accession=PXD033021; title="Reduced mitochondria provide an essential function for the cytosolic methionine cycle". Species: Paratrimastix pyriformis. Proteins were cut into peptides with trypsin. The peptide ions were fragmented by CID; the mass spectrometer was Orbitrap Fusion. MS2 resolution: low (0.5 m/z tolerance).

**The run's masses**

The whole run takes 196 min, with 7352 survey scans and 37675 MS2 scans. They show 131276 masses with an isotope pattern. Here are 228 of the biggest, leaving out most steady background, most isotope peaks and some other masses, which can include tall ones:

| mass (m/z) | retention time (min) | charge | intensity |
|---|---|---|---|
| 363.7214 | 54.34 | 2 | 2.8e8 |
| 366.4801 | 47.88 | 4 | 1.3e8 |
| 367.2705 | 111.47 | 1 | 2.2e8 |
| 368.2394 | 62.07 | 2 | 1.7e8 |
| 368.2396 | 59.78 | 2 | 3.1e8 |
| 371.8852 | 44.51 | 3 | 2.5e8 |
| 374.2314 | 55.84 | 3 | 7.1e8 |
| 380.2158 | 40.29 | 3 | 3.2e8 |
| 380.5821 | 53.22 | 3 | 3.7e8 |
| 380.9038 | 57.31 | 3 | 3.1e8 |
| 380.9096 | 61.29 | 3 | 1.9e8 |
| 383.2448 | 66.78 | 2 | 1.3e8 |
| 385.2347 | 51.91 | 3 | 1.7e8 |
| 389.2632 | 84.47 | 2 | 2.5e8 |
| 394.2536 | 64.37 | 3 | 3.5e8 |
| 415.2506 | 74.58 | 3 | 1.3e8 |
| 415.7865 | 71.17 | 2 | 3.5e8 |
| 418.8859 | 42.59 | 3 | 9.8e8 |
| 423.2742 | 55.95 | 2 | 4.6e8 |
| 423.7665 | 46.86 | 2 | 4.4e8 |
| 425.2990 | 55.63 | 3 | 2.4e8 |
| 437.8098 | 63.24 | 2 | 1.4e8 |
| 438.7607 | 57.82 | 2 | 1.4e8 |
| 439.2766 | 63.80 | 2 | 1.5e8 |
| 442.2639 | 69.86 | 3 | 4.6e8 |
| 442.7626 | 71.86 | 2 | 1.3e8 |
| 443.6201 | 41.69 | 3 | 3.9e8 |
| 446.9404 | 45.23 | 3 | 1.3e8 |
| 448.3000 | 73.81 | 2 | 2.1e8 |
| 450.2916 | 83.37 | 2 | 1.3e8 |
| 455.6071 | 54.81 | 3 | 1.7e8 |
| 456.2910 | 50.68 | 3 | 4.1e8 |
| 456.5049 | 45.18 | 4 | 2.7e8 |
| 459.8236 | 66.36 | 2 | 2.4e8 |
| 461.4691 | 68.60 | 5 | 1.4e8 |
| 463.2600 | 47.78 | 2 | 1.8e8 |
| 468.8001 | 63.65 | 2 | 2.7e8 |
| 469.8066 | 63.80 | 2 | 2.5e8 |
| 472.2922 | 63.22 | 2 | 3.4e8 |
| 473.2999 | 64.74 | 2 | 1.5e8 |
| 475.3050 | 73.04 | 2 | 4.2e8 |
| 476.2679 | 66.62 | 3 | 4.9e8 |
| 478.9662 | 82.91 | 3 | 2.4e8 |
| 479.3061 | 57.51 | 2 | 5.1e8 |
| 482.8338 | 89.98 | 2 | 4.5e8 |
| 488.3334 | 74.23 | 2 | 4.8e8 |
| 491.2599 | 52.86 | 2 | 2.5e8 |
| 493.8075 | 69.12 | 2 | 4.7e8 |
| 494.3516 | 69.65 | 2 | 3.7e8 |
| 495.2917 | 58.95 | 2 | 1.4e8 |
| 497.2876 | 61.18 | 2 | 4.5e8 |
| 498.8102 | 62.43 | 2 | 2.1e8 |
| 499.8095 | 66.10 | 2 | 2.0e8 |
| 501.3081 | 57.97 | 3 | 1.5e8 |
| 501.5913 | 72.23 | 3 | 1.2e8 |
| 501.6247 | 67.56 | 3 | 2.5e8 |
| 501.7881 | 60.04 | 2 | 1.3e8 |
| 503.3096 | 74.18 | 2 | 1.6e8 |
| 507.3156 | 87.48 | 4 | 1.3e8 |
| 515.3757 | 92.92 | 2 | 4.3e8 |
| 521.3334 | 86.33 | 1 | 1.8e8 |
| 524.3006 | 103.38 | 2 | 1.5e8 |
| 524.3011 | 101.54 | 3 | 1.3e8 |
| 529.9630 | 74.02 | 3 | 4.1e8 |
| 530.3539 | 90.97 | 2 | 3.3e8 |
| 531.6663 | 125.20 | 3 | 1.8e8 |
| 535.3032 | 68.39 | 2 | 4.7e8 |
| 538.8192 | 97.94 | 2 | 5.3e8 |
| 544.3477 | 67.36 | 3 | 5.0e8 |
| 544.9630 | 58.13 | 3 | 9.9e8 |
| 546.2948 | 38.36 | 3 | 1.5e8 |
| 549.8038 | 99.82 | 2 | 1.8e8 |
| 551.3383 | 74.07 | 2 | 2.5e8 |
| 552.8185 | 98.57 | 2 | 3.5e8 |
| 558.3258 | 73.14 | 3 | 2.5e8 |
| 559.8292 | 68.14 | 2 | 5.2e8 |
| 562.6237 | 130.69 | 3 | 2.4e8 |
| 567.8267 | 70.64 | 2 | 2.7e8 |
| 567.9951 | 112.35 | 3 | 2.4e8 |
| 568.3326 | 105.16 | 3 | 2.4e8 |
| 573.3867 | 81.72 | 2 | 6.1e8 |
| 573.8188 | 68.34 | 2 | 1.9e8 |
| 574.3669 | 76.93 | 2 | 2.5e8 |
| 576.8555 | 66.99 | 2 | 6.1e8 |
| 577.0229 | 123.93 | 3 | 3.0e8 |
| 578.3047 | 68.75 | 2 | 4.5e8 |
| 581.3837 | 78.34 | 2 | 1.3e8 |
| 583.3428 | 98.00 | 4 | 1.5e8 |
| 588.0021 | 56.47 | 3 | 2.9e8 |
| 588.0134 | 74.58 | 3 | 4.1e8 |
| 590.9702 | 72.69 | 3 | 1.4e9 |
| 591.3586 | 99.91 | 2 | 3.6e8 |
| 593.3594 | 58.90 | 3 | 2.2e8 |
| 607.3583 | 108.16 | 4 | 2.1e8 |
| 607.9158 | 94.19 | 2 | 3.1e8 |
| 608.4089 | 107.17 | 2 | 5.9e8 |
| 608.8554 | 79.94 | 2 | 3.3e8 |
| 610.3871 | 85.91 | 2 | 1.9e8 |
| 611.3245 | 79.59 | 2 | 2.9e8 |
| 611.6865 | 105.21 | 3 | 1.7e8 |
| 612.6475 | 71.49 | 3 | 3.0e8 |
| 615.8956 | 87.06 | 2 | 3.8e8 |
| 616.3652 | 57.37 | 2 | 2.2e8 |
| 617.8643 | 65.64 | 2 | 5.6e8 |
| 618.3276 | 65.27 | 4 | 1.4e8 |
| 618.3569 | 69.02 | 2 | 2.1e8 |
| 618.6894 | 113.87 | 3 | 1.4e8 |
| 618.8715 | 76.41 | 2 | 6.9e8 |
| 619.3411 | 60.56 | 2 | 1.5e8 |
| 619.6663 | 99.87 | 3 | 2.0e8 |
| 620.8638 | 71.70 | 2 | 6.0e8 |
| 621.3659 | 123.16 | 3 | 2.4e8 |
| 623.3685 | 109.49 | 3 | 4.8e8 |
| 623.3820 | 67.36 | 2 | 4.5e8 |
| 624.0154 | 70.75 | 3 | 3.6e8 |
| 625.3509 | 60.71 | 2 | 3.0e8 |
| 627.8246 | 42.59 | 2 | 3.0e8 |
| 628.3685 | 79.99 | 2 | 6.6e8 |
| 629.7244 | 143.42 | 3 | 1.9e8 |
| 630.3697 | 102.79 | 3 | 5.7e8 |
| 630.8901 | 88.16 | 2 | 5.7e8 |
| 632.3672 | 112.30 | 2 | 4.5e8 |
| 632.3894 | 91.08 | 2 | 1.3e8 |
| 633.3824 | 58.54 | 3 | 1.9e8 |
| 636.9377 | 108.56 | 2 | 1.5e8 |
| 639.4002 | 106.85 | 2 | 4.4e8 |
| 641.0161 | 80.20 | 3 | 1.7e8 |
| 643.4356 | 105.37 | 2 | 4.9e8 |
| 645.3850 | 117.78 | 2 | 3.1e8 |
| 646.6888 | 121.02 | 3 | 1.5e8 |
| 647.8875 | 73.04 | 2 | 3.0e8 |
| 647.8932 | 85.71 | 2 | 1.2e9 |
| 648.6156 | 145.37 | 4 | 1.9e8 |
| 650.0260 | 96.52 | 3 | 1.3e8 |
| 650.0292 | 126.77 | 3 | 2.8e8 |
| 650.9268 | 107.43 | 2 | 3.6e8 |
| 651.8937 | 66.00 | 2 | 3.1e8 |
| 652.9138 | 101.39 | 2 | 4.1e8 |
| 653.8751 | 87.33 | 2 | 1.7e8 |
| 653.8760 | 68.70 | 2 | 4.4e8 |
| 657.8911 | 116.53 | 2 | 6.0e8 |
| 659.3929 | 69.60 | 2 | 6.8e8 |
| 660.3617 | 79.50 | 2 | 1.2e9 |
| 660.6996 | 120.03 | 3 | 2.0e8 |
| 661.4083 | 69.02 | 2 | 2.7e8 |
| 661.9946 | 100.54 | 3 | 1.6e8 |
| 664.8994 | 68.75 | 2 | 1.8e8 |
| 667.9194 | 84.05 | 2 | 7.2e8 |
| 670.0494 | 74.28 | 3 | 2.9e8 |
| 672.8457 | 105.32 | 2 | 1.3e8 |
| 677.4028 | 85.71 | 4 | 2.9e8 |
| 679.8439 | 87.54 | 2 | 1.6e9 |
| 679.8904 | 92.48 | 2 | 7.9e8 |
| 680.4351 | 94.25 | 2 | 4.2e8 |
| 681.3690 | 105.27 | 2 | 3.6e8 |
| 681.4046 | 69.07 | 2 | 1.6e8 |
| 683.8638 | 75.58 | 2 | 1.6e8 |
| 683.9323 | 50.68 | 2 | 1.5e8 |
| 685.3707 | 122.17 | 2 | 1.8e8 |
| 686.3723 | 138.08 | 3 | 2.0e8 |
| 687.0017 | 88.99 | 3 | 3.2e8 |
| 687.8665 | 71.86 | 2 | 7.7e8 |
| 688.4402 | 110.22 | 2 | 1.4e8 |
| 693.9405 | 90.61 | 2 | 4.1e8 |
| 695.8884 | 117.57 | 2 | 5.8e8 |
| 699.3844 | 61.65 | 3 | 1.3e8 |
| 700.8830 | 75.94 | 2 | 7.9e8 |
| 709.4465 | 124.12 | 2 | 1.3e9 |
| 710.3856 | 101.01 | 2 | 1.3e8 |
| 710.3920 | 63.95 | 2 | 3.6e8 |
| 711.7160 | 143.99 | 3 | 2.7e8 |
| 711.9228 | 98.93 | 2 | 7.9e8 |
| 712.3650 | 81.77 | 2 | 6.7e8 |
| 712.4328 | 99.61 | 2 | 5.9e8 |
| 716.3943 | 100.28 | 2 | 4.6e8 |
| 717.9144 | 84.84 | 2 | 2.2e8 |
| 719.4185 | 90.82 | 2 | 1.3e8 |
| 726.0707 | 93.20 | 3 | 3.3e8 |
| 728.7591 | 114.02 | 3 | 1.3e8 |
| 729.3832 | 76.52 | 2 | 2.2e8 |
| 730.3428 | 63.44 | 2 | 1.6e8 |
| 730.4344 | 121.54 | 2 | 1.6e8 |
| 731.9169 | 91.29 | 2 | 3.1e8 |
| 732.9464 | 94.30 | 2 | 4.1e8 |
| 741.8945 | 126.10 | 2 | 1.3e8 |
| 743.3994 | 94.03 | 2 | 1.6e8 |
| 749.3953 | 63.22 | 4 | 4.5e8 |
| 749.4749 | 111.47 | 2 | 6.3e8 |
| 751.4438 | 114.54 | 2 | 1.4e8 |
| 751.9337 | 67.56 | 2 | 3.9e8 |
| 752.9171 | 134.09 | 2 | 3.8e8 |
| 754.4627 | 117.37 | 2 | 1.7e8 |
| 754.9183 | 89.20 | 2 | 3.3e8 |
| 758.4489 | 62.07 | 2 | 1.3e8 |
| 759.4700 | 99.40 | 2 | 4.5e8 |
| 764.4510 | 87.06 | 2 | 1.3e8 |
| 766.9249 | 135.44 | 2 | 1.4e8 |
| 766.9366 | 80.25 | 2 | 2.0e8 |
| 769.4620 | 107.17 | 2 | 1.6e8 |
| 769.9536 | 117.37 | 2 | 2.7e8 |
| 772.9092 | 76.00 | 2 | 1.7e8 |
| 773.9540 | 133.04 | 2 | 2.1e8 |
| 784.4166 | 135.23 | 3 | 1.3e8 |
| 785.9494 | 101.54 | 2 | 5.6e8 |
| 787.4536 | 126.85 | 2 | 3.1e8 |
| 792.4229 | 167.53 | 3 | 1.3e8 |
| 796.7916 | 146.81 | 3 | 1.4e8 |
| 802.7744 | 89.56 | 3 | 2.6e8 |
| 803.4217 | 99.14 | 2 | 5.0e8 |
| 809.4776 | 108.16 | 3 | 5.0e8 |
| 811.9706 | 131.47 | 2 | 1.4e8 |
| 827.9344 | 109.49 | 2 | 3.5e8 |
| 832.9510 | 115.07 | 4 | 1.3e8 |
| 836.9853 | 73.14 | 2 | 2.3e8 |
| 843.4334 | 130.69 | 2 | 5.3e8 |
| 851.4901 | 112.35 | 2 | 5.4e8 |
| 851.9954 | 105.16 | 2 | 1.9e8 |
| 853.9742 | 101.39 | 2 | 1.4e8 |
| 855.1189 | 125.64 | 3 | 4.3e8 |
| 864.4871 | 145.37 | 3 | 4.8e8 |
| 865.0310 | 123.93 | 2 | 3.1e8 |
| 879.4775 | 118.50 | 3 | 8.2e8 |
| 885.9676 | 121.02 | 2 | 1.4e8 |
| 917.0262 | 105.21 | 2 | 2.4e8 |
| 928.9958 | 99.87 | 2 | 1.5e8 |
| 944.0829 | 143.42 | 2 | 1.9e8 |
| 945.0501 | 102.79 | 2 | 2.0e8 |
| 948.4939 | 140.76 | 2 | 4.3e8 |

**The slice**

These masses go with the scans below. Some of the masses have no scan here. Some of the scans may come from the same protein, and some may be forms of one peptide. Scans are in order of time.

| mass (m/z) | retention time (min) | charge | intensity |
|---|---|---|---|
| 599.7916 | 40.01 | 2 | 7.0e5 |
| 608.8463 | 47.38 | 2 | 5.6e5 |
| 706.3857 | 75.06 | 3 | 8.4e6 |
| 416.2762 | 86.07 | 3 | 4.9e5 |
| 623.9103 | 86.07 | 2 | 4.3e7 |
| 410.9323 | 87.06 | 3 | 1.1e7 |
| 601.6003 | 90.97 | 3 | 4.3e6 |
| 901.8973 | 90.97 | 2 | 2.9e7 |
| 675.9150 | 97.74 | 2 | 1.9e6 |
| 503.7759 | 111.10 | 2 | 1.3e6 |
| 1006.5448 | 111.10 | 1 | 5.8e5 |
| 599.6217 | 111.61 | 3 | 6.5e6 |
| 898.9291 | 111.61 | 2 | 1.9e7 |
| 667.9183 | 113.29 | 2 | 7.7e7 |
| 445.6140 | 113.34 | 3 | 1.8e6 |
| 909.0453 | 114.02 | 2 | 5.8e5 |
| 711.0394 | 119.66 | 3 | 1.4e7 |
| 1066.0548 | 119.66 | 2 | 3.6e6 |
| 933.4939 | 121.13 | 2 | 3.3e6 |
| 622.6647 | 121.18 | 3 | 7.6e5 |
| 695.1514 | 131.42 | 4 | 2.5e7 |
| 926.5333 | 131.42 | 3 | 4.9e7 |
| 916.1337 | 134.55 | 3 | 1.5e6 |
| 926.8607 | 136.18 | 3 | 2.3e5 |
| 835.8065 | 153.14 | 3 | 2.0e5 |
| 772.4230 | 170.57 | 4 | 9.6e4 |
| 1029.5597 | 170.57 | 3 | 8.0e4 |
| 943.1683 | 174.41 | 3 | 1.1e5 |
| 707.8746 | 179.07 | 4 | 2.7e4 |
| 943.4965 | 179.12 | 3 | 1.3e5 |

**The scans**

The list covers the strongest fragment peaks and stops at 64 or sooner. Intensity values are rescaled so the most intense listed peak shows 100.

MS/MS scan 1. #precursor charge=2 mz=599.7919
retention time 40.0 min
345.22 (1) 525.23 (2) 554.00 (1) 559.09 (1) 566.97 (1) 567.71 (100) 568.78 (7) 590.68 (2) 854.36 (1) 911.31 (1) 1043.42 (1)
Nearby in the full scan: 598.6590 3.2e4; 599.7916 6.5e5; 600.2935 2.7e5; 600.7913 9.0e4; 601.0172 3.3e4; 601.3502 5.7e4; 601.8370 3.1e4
Peptide candidates:
  [TMT6plex]-DSTAC[Carbamidomethyl]M[Oxidation]IR (prob. 75%)
  anything else (prob. 25%)
Fragment assignments: b1 at 345.22 | parent-H2O^2 at 590.68 | b6 at 911.31

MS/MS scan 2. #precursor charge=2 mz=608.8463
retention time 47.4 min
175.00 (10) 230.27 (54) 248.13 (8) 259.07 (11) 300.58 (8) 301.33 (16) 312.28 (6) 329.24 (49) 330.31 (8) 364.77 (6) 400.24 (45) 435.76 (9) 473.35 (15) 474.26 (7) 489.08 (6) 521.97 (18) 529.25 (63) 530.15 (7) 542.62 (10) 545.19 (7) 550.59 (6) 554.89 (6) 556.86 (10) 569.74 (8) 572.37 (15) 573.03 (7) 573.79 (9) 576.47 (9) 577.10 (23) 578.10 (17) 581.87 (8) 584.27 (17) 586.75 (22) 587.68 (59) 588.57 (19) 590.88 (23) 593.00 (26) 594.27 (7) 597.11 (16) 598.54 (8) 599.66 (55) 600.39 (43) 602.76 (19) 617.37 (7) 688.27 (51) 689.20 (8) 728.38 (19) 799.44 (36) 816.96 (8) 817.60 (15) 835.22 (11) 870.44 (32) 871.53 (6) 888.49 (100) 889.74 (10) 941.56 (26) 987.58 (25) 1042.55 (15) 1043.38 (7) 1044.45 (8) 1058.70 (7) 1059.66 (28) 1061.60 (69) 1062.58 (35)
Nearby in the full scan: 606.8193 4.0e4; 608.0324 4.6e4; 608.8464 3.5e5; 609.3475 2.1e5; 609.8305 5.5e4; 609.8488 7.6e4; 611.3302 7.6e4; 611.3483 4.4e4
Peptide candidates:
  [TMT6plex]-VAEAQAAATR (prob. 99%)
Fragment assignments: y1 at 175.00 | y2-NH3 at 259.07 | a1 at 301.33 | b1 at 329.24 | b2 at 400.24 | b3 at 529.25 | b3 13C at 530.15 | a4 at 572.37 | parent-H2O^2 at 599.66 | y6 at 617.37 | y7 at 688.27 | y7 13C at 689.20 | b5 at 728.38 | b6 at 799.44 | b7 at 870.44 | b7 13C at 871.53 | y9 at 888.49 | b8 at 941.56 | b9 at 1042.55 | b9 13C at 1043.38

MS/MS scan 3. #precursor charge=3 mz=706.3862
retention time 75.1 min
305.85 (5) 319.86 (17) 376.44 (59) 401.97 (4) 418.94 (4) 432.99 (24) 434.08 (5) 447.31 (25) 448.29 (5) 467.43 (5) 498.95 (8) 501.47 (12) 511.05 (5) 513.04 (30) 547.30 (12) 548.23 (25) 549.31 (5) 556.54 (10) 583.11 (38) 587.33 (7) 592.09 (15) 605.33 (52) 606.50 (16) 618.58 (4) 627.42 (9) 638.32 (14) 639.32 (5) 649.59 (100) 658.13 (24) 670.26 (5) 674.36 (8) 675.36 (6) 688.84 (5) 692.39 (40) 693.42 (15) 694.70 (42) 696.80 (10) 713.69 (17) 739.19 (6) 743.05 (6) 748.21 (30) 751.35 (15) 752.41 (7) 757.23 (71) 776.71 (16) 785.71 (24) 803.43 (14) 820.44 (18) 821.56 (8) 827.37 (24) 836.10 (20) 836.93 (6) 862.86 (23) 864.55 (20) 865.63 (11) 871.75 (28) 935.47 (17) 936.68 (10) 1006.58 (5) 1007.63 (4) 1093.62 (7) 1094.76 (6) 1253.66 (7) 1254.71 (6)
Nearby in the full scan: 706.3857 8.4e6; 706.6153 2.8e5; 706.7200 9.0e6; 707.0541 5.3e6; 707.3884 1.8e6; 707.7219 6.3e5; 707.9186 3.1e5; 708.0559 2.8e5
Peptide candidates:
  [TMT6plex]-AVTHLIC[Carbamidomethyl]SADQSGTAK[TMT6plex] (prob. 99%)
Fragment assignments: b4^2 at 319.86 | b5^2 or y1 at 376.44 | b6^2 at 432.99 | y2 at 447.31 | y2 13C at 448.29 | b7^2 at 513.04 | y9^2 or b8-H2O^2 at 547.30 | y3 at 548.23 | y3 13C at 549.31 | b8^2 at 556.54 | y4-H2O at 587.33 | b9^2 at 592.09 | y4 at 605.33 | y4 13C at 606.50 | y10^2 at 627.42 | b4 at 638.32 | b4 13C at 639.32 | b10^2 at 649.59 | y5-H2O at 674.36 | y5 at 692.39 | y5 13C at 693.42 | b11^2 at 713.69 | b5 at 751.35 | b5 13C at 752.41 | b12^2 at 757.23 | b13^2 at 785.71 | y6-NH3 at 803.43 | y6 at 820.44 | y6 13C at 821.56 | b14-NH3^2 or b14-H2O^2 at 827.37 | b14^2 at 836.10 | b15-NH3^2 or b15-H2O^2 at 862.86 | b6 at 864.55 | b6 13C at 865.63 | b15^2 at 871.75 | y7 at 935.47 | y10 at 1253.66 | y10 13C at 1254.71

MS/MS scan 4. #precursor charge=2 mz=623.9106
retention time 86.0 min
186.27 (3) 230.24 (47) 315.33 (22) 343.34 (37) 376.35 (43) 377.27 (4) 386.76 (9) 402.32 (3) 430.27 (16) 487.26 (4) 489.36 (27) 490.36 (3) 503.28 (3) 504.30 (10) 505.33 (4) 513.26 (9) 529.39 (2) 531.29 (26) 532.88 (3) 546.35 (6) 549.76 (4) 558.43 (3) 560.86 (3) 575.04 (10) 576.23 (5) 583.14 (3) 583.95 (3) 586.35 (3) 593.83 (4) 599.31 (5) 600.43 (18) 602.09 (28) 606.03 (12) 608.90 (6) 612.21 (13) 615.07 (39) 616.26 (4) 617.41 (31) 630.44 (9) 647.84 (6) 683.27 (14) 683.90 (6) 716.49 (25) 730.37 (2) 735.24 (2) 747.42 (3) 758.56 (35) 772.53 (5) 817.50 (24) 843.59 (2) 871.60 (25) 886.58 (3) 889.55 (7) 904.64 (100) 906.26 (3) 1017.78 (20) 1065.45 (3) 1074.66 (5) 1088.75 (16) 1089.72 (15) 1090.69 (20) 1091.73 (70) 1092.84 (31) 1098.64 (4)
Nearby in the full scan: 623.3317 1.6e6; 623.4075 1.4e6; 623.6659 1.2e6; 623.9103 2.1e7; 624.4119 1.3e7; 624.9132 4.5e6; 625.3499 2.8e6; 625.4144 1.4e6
Peptide candidates:
  [TMT6plex]-ISTVQLK[TMT6plex] (prob. 99%)
Fragment assignments: a1 at 315.33 | b1 at 343.34 | y1 at 376.35 | y1 13C at 377.27 | a2 at 402.32 | b2 at 430.27 | y2 at 489.36 | y2 13C at 490.36 | a3 at 503.28 | b3-H2O at 513.26 | b3 at 531.29 | y3-NH3 at 600.43 | parent-H2O^2 at 615.07 | y3 at 617.41 | b4 at 630.44 | y4 at 716.49 | b5 at 758.56 | y5 at 817.50 | a6 at 843.59 | b6 at 871.60 | y6-H2O at 886.58 | y6 at 904.64

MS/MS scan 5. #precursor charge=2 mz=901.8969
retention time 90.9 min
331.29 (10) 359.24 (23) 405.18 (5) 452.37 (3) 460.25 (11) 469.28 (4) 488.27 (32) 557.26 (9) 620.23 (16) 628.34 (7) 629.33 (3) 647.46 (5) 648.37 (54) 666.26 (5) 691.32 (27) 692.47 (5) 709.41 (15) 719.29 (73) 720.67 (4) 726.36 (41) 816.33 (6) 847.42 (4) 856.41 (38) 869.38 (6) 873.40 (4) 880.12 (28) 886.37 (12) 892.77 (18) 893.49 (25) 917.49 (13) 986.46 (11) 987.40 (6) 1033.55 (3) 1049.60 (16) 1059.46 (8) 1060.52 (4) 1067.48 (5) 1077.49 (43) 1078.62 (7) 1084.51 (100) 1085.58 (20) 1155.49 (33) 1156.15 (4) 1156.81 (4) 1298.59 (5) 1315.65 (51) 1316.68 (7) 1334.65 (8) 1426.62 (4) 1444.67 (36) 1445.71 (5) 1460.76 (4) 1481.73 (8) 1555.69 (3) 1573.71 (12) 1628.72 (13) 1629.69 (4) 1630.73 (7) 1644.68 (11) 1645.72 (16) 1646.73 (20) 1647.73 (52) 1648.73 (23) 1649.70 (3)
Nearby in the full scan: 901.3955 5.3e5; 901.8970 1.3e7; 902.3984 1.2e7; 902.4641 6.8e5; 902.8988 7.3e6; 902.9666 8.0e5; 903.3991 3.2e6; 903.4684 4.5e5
Peptide candidates:
  [TMT6plex]-EEC[Carbamidomethyl]APTC[Carbamidomethyl]PC[Carbamidomethyl]FFR (prob. 99%)
Fragment assignments: a1 at 331.29 | b1 at 359.24 | y3-NH3 at 452.37 | a2 at 460.25 | y3 at 469.28 | b2 at 488.27 | a3 at 620.23 | y4 at 629.33 | b3 at 648.37 | a4 at 691.32 | y5-NH3 at 709.41 | b4 at 719.29 | y5 at 726.36 | b5 at 816.33 | y6-NH3 at 869.38 | y6 at 886.37 | parent-H2O^2 at 892.77 | b6 at 917.49 | b7-H2O at 1059.46 | b7-H2O 13C at 1060.52 | y8-NH3 at 1067.48 | b7 at 1077.49 | b7 13C at 1078.62 | y8 at 1084.51 | y8 13C at 1085.58 | y9 at 1155.49 | y10-NH3 at 1298.59 | y10 at 1315.65 | b9 at 1334.65 | y11-H2O at 1426.62 | y11 at 1444.67 | y11 13C at 1445.71 | b10 at 1481.73 | b11 at 1628.72 | b11 13C at 1629.69

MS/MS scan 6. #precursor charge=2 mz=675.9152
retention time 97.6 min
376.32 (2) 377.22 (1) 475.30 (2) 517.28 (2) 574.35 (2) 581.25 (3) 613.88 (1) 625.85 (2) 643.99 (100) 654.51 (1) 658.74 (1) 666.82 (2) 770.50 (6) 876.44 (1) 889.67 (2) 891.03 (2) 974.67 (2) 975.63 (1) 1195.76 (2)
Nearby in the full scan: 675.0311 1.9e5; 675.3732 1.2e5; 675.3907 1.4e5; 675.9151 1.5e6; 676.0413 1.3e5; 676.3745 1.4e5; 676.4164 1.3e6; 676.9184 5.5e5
Peptide candidates:
  [TMT6plex]-M[Oxidation]GFPVVVK[TMT6plex] (prob. 90%)
Fragment assignments: y2 at 475.30 | y3 at 574.35 | b3 at 581.25 | y5 at 770.50 | b6 at 876.44

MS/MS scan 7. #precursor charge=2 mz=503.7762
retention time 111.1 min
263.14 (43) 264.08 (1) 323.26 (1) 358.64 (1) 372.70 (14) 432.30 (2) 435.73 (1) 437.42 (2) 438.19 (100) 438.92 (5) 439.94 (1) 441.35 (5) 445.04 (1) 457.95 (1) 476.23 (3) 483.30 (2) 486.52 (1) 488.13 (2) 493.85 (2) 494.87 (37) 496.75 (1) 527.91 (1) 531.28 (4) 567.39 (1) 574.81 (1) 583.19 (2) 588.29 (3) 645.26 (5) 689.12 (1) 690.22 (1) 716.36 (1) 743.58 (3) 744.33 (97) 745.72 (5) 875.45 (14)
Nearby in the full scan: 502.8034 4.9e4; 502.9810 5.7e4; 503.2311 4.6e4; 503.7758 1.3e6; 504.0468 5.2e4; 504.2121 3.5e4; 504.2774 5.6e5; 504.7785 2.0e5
Peptide candidates:
  [TMT6plex]-SDVGGVML (prob. 99%)
Fragment assignments: y2 at 263.14 | y5 at 476.23 | parent-H2O^2 at 494.87 | b3 at 531.28 | b4 at 588.29 | b5 at 645.26 | b6 at 744.33 | b7 at 875.45

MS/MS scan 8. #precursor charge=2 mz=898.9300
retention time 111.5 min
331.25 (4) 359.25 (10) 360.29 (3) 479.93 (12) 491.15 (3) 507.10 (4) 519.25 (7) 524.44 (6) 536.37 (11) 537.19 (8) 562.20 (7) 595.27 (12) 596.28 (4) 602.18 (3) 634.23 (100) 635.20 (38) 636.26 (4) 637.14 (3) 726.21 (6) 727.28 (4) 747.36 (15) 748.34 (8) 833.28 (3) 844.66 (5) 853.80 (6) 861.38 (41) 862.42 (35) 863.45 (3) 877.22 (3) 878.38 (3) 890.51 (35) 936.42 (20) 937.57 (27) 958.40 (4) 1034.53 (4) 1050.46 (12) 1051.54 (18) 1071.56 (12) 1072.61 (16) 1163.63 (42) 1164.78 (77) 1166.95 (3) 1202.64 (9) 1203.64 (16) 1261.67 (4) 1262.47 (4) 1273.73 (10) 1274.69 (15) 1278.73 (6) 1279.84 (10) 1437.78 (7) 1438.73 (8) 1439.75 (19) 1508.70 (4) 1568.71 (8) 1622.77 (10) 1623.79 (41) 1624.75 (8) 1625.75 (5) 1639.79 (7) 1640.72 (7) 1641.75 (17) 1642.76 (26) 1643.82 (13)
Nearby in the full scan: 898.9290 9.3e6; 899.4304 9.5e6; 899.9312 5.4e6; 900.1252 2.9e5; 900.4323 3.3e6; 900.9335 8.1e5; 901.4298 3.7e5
Peptide candidates:
  [TMT6plex]-EC[Carbamidomethyl]DINPLMAYADR (prob. 99%)
Fragment assignments: a1 at 331.25 | b1 at 359.25 | b1 13C at 360.29 | a2 at 491.15 | b2 at 519.25 | y5 at 595.27 | y5 13C at 596.28 | b3 at 634.23 | b3 13C at 635.20 | y6 at 726.21 | b4 at 747.36 | b4 13C at 748.34 | b5 at 861.38 | y8 at 936.42 | b6 at 958.40 | y9 at 1050.46 | b7 at 1071.56 | y10 at 1163.63 | b8 at 1202.64 | y11-NH3 at 1261.67 | b9 at 1273.73 | y11 at 1278.73 | y12 at 1438.73 | b12 at 1622.77

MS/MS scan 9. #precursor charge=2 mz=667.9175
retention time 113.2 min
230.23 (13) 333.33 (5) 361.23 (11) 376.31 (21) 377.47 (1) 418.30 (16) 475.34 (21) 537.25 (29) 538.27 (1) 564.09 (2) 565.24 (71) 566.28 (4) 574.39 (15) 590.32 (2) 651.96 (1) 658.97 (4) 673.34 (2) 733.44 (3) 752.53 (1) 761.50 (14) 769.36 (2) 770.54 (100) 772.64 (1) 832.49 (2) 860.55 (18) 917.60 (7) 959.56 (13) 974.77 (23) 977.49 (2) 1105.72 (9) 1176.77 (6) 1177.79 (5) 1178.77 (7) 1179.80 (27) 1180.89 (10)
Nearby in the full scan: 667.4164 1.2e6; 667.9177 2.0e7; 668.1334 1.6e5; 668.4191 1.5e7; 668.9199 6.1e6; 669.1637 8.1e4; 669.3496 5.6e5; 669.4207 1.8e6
Compared with scan 6, the neutral mass is about 16.00 Da lighter. Recurring here: that scan's y2, y3 and y5. Moved by the same mass: scan 6's b3 to 565.24, b6 to 860.55.
Peptide candidates:
  [TMT6plex]-MGFPVVVK[TMT6plex] (prob. 99%)
Fragment assignments: a1 at 333.33 | b1 at 361.23 | y1 at 376.31 | y1 13C at 377.47 | b2 at 418.30 | y2 at 475.34 | a3 at 537.25 | b3 at 565.24 | b3 13C at 566.28 | y3 at 574.39 | parent-H2O^2 at 658.97 | a5 at 733.44 | y5-H2O at 752.53 | b5 at 761.50 | y5 at 770.54 | a6 at 832.49 | b6 at 860.55 | y6 at 917.60 | b7 at 959.56 | y7 at 974.77

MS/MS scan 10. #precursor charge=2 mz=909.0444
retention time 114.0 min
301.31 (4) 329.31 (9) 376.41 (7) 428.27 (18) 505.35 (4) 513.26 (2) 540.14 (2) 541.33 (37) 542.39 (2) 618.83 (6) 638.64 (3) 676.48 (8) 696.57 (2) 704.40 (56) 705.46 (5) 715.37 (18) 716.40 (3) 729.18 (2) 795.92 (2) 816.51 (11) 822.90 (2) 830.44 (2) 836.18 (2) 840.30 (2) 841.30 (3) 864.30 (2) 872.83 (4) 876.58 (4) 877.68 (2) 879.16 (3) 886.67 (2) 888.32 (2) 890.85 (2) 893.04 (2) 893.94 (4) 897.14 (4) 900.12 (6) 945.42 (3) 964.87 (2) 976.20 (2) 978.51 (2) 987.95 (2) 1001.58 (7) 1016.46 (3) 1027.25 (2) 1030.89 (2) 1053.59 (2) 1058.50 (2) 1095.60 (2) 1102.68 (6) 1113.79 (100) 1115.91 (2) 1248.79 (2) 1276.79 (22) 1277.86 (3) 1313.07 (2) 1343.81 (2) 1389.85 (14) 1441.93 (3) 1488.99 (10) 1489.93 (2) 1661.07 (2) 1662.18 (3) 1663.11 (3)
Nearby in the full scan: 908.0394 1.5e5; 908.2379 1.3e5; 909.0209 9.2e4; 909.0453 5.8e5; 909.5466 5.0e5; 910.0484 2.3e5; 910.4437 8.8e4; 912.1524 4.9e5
Peptide candidates:
  [TMT6plex]-VVLYPAETPIEK[TMT6plex] (prob. 99%)
Fragment assignments: a1 at 301.31 | b1 at 329.31 | y1 at 376.41 | b2 at 428.27 | y2 at 505.35 | b3 at 541.33 | b3 13C at 542.39 | a4 at 676.48 | b4 at 704.40 | b4 13C at 705.46 | y4 at 715.37 | y4 13C at 716.40 | y5 at 816.51 | parent-H2O^2 at 900.12 | b7 at 1001.58 | y8-H2O at 1095.60 | b8 at 1102.68 | y8 at 1113.79 | y9 at 1276.79 | y9 13C at 1277.86 | y10 at 1389.85 | b11 at 1441.93 | y11 at 1488.99 | y11 13C at 1489.93

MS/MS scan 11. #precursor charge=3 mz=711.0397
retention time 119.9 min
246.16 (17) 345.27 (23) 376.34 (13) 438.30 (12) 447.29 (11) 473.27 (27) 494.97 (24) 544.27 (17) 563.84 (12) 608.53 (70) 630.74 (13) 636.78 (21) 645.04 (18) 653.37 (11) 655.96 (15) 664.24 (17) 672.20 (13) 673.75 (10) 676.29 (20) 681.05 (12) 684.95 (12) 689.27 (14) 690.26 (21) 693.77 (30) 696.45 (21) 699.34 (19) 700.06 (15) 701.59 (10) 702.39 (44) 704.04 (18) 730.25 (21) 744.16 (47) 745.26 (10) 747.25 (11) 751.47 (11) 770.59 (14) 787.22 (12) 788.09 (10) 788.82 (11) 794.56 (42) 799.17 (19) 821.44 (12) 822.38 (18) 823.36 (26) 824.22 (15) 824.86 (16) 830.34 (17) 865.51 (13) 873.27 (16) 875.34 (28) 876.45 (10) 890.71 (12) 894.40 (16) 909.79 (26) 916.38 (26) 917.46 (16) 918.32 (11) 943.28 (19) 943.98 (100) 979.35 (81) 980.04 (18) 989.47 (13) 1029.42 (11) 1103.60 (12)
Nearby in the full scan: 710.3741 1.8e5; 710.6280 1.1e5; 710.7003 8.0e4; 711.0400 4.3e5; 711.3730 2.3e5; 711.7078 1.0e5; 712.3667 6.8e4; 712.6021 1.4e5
Peptide candidates:
  [TMT6plex]-SDVGGVMLNIENEAQVAR (prob. 99%)
Fragment assignments: y2 at 246.16 | y3 at 345.27 | y4 at 473.27 | y5 at 544.27 | b10^2 at 608.53 | y13^2 or b6 at 744.16 | y7 at 787.22 | b13^2 at 794.56 | b7 at 875.34 | b7 13C at 876.45 | y8 at 916.38 | y8 13C at 917.46 | b16^2 at 943.98 | b17^2 at 979.35 | y9 at 1029.42

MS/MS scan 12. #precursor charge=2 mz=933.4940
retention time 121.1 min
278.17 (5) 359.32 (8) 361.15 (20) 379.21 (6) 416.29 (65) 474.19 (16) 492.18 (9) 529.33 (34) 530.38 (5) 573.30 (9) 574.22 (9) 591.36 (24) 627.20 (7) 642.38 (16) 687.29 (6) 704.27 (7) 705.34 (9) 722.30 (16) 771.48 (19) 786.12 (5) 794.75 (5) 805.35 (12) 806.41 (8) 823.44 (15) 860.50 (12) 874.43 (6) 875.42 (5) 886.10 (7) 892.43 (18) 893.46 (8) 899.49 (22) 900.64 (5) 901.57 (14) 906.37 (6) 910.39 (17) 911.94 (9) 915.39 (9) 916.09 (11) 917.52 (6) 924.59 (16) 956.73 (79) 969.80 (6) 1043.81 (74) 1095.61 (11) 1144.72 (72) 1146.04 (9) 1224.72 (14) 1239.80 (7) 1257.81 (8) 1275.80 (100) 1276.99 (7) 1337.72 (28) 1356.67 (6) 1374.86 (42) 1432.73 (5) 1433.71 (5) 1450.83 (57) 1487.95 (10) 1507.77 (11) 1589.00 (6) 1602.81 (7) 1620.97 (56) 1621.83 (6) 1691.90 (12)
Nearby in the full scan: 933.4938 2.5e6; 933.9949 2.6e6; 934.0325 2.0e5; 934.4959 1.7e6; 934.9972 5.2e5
Peptide candidates:
  NYTLVMTSGQEIIGIAR (prob. 99%)
Fragment assignments: b2 at 278.17 | y3 at 359.32 | b3-H2O at 361.15 | b3 at 379.21 | y4 at 416.29 | b4-H2O at 474.19 | b4 at 492.18 | y5 at 529.33 | y5 13C at 530.38 | b5-H2O at 573.30 | b5-NH3 at 574.22 | b5 at 591.36 | y6 at 642.38 | b6-H2O at 704.27 | b6-NH3 at 705.34 | b6 at 722.30 | y7 at 771.48 | y15-H2O^2 at 786.12 | b7-H2O at 805.35 | b7 at 823.44 | b8-H2O at 892.43 | y8 at 899.49 | y8 13C at 900.64 | b8 at 910.39 | parent-H2O^2 at 924.59 | y9 at 956.73 | y10 at 1043.81 | b10 at 1095.61 | y11 at 1144.72 | b11 at 1224.72 | y12-H2O at 1257.81 | y12 at 1275.80 | y12 13C at 1276.99 | b12 at 1337.72 | y13-H2O at 1356.67 | y13 at 1374.86 | b13-H2O at 1432.73 | b13-NH3 at 1433.71 | b13 at 1450.83 | y14 at 1487.95 | b14 at 1507.77 | y15 at 1589.00 | b15-H2O at 1602.81 | b15 at 1620.97 | b15 13C at 1621.83 | b16 at 1691.90

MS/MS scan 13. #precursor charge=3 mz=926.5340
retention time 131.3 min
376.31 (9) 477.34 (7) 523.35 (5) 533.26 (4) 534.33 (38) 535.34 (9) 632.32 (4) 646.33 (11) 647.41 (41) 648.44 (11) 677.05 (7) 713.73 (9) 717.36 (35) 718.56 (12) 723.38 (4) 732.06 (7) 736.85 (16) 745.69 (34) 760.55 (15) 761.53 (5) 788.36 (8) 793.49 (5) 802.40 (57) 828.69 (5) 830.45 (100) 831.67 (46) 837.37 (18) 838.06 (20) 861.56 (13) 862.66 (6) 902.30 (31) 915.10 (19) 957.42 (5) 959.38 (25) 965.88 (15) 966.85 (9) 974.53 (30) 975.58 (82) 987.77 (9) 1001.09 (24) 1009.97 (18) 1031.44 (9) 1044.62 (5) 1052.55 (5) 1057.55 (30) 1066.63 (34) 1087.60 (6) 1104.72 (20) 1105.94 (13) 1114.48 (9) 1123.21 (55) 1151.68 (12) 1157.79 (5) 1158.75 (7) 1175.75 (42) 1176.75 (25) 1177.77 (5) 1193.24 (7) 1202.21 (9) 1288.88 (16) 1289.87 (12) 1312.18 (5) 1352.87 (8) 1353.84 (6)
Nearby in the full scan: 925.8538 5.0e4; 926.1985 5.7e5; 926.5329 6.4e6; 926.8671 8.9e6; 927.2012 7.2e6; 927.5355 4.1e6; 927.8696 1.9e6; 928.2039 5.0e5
Peptide candidates:
  [TMT6plex]-DTSLALPPLNTHLAENTILGTK[TMT6plex] (prob. 99%)
Fragment assignments: y1 at 376.31 | y2 at 477.34 | b3 at 533.26 | y3 at 534.33 | y3 13C at 535.34 | b4 at 646.33 | y4 at 647.41 | y4 13C at 648.44 | b11^2 at 677.05 | y11^2 at 713.73 | b5 at 717.36 | b12-NH3^2 or b12-H2O^2 at 736.85 | b12^2 at 745.69 | y5 at 760.55 | y5 13C at 761.53 | b13^2 at 802.40 | b6 at 830.45 | b14^2 at 837.37 | y6 at 861.56 | y6 13C at 862.66 | b15^2 at 902.30 | b16^2 at 959.38 | y16^2 at 974.53 | y7 at 975.58 | b17^2 at 1009.97 | y17^2 at 1031.44 | y18^2 at 1066.63 | y8-NH3 at 1087.60 | y8 at 1104.72 | y19^2 at 1123.21 | y9 at 1175.75 | y9 13C at 1176.75 | y10 at 1288.88 | y10 13C at 1289.87 | b11 at 1352.87 | b11 13C at 1353.84

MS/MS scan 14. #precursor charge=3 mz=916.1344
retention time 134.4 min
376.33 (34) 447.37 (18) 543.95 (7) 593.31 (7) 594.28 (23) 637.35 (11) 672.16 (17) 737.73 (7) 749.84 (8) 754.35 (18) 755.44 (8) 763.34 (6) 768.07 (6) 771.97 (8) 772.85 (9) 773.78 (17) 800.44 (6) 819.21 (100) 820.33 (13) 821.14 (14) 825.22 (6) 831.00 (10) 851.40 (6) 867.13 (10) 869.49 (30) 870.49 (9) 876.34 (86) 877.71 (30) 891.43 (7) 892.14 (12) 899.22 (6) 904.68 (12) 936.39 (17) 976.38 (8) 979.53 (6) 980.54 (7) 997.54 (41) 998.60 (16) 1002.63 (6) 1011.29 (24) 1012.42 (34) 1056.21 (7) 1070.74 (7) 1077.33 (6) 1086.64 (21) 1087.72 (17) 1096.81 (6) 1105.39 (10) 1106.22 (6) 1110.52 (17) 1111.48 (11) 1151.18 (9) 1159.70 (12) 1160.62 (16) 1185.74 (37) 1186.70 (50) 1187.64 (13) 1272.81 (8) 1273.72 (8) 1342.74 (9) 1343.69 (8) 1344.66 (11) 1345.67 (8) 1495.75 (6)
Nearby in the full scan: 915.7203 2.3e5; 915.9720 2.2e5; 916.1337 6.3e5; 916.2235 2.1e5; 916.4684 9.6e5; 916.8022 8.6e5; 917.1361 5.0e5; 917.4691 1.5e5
Peptide candidates:
  [TMT6plex]-AEEM[Oxidation]GLPIVSSNYLQDC[Carbamidomethyl]FAK[TMT6plex] (prob. 99%)
Fragment assignments: y1 at 376.33 | y2 at 447.37 | y4 at 754.35 | y4 13C at 755.44 | b5 at 763.34 | b13^2 at 819.21 | y12^2 at 831.00 | y5-H2O at 851.40 | y5 at 869.49 | y5 13C at 870.49 | b6 at 876.34 | y14^2 at 936.39 | y6-H2O at 979.53 | y6-NH3 at 980.54 | y6 at 997.54 | y6 13C at 998.60 | b17^2 at 1077.33 | b8 at 1086.64 | b8 13C at 1087.72 | y7 at 1110.52 | y7 13C at 1111.48 | b9 at 1185.74 | b10 at 1272.81 | y8 at 1273.72

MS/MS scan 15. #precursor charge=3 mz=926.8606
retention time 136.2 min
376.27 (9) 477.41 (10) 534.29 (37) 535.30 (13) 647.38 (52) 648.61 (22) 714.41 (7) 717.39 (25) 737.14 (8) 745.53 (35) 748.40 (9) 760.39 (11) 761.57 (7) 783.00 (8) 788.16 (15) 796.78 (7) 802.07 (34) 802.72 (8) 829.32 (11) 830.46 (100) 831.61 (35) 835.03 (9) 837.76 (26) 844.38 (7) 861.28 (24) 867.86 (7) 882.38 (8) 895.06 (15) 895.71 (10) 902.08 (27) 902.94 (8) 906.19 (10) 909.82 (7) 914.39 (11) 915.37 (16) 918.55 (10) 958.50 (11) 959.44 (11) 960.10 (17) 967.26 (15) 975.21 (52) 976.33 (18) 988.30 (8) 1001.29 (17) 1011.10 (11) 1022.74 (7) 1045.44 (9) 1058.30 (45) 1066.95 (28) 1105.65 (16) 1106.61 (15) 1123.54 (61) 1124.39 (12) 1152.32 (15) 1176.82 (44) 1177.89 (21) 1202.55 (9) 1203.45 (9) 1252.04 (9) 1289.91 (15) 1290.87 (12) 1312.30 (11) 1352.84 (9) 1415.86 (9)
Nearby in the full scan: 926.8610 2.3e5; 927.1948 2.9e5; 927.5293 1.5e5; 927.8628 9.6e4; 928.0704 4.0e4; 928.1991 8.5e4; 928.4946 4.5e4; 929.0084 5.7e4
Compared with scan 13, this peptide measures about 0.98 Da heavier. Shared peaks include scan 13's b13^2, b14^2, b15^2, y1, y2, y3, y4 and y5.
Peptide candidates:
  [TMT6plex]-DTSLALPPLNTHLAEN[Deamidated]TILGTK[TMT6plex] (prob. 98%)
Fragment assignments: y1 at 376.27 | y2 at 477.41 | y3 at 534.29 | y3 13C at 535.30 | y4 at 647.38 | b5 at 717.39 | b12^2 at 745.53 | y5 at 760.39 | y5 13C at 761.57 | b13^2 at 802.07 | b6 at 830.46 | b6 13C at 831.61 | b14^2 at 837.76 | y6-NH3 at 844.38 | b15^2 at 902.08 | y7-H2O at 958.50 | b16^2 or y7-NH3 at 959.44 | y16^2 at 975.21 | y17-H2O^2 at 1022.74 | y18^2 or b18^2 at 1066.95 | y8 at 1105.65 | y19^2 or b19^2 at 1123.54 | y9 at 1176.82 | y9 13C at 1177.89 | b11 at 1352.84

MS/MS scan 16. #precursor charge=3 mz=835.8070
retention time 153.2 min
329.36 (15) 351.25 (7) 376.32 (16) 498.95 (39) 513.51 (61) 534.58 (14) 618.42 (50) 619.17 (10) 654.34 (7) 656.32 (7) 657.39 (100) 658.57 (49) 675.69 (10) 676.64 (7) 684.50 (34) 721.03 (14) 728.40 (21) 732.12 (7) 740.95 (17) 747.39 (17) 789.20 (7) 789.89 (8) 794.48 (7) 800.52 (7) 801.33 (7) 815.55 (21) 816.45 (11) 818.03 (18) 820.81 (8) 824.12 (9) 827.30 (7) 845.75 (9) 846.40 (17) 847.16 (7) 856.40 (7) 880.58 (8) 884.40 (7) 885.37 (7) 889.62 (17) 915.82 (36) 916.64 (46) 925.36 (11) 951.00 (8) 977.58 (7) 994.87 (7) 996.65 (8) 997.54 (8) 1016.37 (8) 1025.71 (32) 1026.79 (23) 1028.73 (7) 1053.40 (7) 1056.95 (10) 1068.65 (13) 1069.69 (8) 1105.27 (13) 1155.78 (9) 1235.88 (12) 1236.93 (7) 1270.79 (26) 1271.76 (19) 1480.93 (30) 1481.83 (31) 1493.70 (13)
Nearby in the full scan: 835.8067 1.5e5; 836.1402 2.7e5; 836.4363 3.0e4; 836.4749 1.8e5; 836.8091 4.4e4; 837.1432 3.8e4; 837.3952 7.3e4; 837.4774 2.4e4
Peptide candidates:
  [TMT6plex]-DGTFAYLASDPLPLSAPIAK[TMT6plex] (prob. 99%)
Fragment assignments: y4^2 at 329.36 | y1 at 376.32 | y8^2 at 513.51 | y10^2 at 618.42 | y4 at 657.39 | y4 13C at 658.57 | b11^2 at 684.50 | y5 at 728.40 | b12-H2O^2 at 732.12 | b12^2 at 740.95 | b13^2 at 789.89 | y6 at 815.55 | y6 13C at 816.45 | b14^2 at 846.40 | a6 at 856.40 | b15-H2O^2 at 880.58 | b6 at 884.40 | b15^2 at 889.62 | b16-H2O^2 at 915.82 | b16^2 at 925.36 | b7 at 997.54 | y8 at 1025.71 | y8 13C at 1026.79 | b8 at 1068.65 | b8 13C at 1069.69 | b9 at 1155.78 | y10 at 1235.88 | y10 13C at 1236.93 | b10 at 1270.79 | b10 13C at 1271.76 | b12 at 1480.93 | b12 13C at 1481.83

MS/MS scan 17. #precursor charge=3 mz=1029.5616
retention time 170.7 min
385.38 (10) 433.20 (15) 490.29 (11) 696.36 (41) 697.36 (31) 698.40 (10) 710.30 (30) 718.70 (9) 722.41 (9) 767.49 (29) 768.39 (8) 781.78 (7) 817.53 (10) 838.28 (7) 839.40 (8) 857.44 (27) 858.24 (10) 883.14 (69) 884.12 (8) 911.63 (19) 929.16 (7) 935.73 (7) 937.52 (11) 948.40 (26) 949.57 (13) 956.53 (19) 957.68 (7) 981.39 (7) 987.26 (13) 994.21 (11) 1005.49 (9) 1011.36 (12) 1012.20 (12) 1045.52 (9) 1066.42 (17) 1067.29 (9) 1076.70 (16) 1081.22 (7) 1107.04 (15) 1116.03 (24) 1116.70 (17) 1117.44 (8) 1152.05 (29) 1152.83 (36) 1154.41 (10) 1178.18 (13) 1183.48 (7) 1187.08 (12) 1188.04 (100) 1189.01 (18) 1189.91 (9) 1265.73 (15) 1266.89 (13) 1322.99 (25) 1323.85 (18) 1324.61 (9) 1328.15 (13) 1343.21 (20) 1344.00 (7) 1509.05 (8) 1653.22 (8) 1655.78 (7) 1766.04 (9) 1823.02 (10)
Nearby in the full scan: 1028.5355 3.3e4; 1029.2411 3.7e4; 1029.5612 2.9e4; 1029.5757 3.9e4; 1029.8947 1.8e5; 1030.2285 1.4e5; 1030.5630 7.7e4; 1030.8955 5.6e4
Peptide candidates:
  [TMT6plex]-SYELLLGATC[Carbamidomethyl]DAQLGPVIVFGYGGK[TMT6plex] (prob. 99%)
Fragment assignments: y2 at 433.20 | y3 at 490.29 | y5 at 710.30 | y12^2 at 718.70 | b4 at 722.41 | b5-H2O or b13-H2O^2 at 817.53 | y6-H2O at 839.40 | y6 at 857.44 | y6 13C at 858.24 | b14^2 at 883.14 | b15^2 at 911.63 | b6 at 948.40 | b6 13C at 949.57 | y7 at 956.53 | y7 13C at 957.68 | b7 at 1005.49 | b18^2 at 1066.42 | b8 at 1076.70 | b19^2 at 1116.03 | y20-H2O^2 at 1117.44 | y21^2 at 1183.48 | y10 at 1265.73 | y10 13C at 1266.89 | y11 at 1322.99 | y11 13C at 1323.85 | b23^2 at 1328.15

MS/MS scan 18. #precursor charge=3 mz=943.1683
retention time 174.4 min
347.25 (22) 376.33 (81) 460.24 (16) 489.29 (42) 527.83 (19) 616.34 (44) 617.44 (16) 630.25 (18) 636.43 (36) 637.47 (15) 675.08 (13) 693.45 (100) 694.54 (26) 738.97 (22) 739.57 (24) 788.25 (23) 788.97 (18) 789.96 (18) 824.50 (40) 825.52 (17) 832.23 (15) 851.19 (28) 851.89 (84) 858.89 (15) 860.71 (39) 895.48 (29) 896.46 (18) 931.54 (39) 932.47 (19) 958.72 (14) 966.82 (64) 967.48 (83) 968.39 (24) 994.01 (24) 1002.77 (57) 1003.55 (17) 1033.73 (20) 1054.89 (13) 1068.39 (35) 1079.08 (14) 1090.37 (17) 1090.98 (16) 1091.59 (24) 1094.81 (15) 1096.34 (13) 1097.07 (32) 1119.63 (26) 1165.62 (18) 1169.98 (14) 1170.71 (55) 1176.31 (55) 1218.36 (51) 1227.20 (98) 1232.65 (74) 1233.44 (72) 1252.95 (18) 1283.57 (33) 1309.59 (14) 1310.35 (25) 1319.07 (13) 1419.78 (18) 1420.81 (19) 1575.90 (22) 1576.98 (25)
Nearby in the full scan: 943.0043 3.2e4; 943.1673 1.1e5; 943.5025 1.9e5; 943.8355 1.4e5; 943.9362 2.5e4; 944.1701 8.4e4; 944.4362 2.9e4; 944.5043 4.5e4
Peptide candidates:
  [TMT6plex]-GDDVPAAQAFFAGVSAQAAMGFLK[TMT6plex] (prob. 99%)
Fragment assignments: y4^2 at 347.25 | y1 at 376.33 | y2 or a3 at 489.29 | b4 at 616.34 | b4 13C at 617.44 | y3 at 636.43 | y3 13C at 637.47 | y4 at 693.45 | y4 13C at 694.54 | b13^2 at 738.97 | y5 at 824.50 | y5 13C at 825.52 | b15^2 at 832.23 | y6 at 895.48 | y6 13C at 896.46 | b17^2 at 931.54 | b18^2 at 967.48 | b19^2 at 1002.77 | b20^2 at 1068.39 | y9 at 1165.62 | b22^2 at 1169.98 | b12 at 1419.78 | b12 13C at 1420.81 | b14 at 1575.90 | b14 13C at 1576.98

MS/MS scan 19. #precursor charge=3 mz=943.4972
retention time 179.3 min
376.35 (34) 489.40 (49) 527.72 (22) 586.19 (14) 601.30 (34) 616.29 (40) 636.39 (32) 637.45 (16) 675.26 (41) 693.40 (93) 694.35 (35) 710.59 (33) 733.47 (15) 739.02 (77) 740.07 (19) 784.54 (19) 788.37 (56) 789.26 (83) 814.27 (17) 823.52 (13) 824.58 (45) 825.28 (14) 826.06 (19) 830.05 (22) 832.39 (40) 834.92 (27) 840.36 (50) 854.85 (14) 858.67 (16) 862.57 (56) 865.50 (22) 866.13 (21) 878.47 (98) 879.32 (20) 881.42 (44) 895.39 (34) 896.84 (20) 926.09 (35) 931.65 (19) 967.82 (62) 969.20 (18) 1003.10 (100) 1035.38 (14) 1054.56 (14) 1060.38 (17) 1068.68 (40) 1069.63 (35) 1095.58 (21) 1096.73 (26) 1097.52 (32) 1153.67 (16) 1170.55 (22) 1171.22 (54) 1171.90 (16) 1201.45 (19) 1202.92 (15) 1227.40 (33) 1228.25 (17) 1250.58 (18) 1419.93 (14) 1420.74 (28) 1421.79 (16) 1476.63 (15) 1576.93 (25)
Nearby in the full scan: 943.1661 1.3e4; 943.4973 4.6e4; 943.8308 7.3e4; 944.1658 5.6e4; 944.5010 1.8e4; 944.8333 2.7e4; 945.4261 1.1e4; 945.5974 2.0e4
Compared with scan 18, the neutral mass is about 0.99 Da heavier. Shared peaks include that scan's b18^2, b19^2, b20^2, y1, y3, y4, y5 and y6.
Peptide candidates:
  [TMT6plex]-GDDVPAAQAFFAGVSAQ[Deamidated]AAMGFLK[TMT6plex] (prob. 90%)
Fragment assignments: y1 at 376.35 | y2 at 489.40 | b4 at 616.29 | y3 at 636.39 | y3 13C at 637.45 | y4 at 693.40 | y4 13C at 694.35 | b12^2 at 710.59 | b13^2 at 739.02 | b6 at 784.54 | b14^2 at 788.37 | y14^2 at 814.27 | y5 at 824.58 | b15^2 at 832.39 | b16-H2O^2 at 858.67 | y6 at 895.39 | b18^2 at 967.82 | b19^2 at 1003.10 | b9 at 1054.56 | b20^2 at 1068.68 | y8 at 1095.58 | b21^2 at 1097.52 | b22^2 at 1170.55 | b10 at 1201.45 | b23^2 at 1227.40 | b12 at 1419.93 | b13 at 1476.63

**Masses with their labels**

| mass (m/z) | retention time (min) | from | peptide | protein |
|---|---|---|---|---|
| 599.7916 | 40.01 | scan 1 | [TMT6plex]-DSTAC[Carbamidomethyl]M[Oxidation]IR (uncertain) | Acetyl-CoA synthetase (A0ABQ8UIG0), if the peptide is right |
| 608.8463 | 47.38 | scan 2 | [TMT6plex]-VAEAQAAATR | Acetyl-CoA synthetase (A0ABQ8UIG0) |
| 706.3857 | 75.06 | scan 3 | [TMT6plex]-AVTHLIC[Carbamidomethyl]SADQSGTAK[TMT6plex] | BRCT domain-containing protein (A0ABQ8UEP4) |
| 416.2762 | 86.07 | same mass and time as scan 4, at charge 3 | [TMT6plex]-ISTVQLK[TMT6plex] | Acetyl-CoA synthetase (A0ABQ8UIG0) |
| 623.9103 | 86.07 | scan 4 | [TMT6plex]-ISTVQLK[TMT6plex] | Acetyl-CoA synthetase (A0ABQ8UIG0) |
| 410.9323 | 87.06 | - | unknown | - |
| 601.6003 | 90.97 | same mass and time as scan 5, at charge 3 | [TMT6plex]-EEC[Carbamidomethyl]APTC[Carbamidomethyl]PC[Carbamidomethyl]FFR | Acetyl-CoA synthetase (A0ABQ8UIG0) |
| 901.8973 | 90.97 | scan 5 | [TMT6plex]-EEC[Carbamidomethyl]APTC[Carbamidomethyl]PC[Carbamidomethyl]FFR | Acetyl-CoA synthetase (A0ABQ8UIG0) |
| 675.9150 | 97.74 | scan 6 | [TMT6plex]-M[Oxidation]GFPVVVK[TMT6plex] | Acetyl-CoA synthetase (A0ABQ8UIG0) |
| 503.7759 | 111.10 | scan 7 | [TMT6plex]-SDVGGVML | Acetyl-CoA synthetase (A0ABQ8UIG0) |
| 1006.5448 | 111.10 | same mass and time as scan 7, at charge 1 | [TMT6plex]-SDVGGVML | Acetyl-CoA synthetase (A0ABQ8UIG0) |
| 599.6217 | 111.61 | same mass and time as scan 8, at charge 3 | [TMT6plex]-EC[Carbamidomethyl]DINPLMAYADR | Acetyl-CoA synthetase (A0ABQ8UIG0) |
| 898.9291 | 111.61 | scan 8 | [TMT6plex]-EC[Carbamidomethyl]DINPLMAYADR | Acetyl-CoA synthetase (A0ABQ8UIG0) |
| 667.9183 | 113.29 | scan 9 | [TMT6plex]-MGFPVVVK[TMT6plex] | Acetyl-CoA synthetase (A0ABQ8UIG0) |
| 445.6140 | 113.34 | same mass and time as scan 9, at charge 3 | [TMT6plex]-MGFPVVVK[TMT6plex] | Acetyl-CoA synthetase (A0ABQ8UIG0) |
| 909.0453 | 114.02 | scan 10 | [TMT6plex]-VVLYPAETPIEK[TMT6plex] | Acetyl-CoA synthetase (A0ABQ8UIG0) |
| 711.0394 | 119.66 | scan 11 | [TMT6plex]-SDVGGVMLNIENEAQVAR | Acetyl-CoA synthetase (A0ABQ8UIG0) |
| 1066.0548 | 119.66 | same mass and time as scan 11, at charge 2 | [TMT6plex]-SDVGGVMLNIENEAQVAR | Acetyl-CoA synthetase (A0ABQ8UIG0) |
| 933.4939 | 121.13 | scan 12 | NYTLVMTSGQEIIGIAR | Acetyl-CoA synthetase (A0ABQ8UIG0) |
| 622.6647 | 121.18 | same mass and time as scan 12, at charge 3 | NYTLVMTSGQEIIGIAR | Acetyl-CoA synthetase (A0ABQ8UIG0) |
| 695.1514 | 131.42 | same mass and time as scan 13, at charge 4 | [TMT6plex]-DTSLALPPLNTHLAENTILGTK[TMT6plex] | Acetyl-CoA synthetase (A0ABQ8UIG0) |
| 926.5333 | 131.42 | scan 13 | [TMT6plex]-DTSLALPPLNTHLAENTILGTK[TMT6plex] | Acetyl-CoA synthetase (A0ABQ8UIG0) |
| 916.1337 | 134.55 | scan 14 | [TMT6plex]-AEEM[Oxidation]GLPIVSSNYLQDC[Carbamidomethyl]FAK[TMT6plex] | BRCT domain-containing protein (A0ABQ8UEP4) |
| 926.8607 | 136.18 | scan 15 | [TMT6plex]-DTSLALPPLNTHLAEN[Deamidated]TILGTK[TMT6plex] | Acetyl-CoA synthetase (A0ABQ8UIG0) |
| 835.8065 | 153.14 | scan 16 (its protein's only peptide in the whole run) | [TMT6plex]-DGTFAYLASDPLPLSAPIAK[TMT6plex] | Protein kinase domain-containing protein (A0ABQ8UIE6) (rests on one peptide) |
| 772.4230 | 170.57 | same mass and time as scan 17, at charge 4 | [TMT6plex]-SYELLLGATC[Carbamidomethyl]DAQLGPVIVFGYGGK[TMT6plex] | Acetyl-CoA synthetase (A0ABQ8UIG0) |
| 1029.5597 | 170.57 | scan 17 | [TMT6plex]-SYELLLGATC[Carbamidomethyl]DAQLGPVIVFGYGGK[TMT6plex] | Acetyl-CoA synthetase (A0ABQ8UIG0) |
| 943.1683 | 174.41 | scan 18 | [TMT6plex]-GDDVPAAQAFFAGVSAQAAMGFLK[TMT6plex] | Acetyl-CoA synthetase (A0ABQ8UIG0) |
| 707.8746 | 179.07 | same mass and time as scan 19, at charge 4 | [TMT6plex]-GDDVPAAQAFFAGVSAQ[Deamidated]AAMGFLK[TMT6plex] | Acetyl-CoA synthetase (A0ABQ8UIG0) |
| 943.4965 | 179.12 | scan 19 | [TMT6plex]-GDDVPAAQAFFAGVSAQ[Deamidated]AAMGFLK[TMT6plex] | Acetyl-CoA synthetase (A0ABQ8UIG0) |

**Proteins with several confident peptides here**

- Scans 2, 4, 5, 6, 7, 8, 9, 10, 11, 12, 13, 15, 17, 18 and 19: 12 peptides of Acetyl-CoA synthetase (PAPYR_6378, A0ABQ8UIG0). These scans cover residues 519-536, 546-563, 594-618, 625-646, 684-696, 704-715, 729-735, 747-782 and 792-808 of its 901 residues. Scan 1 may belong here too.
- Scans 3 and 14: 2 peptides of BRCT domain-containing protein (PAPYR_8442, A0ABQ8UEP4). These scans cover residues 43-62 and 191-206 of its 222 residues.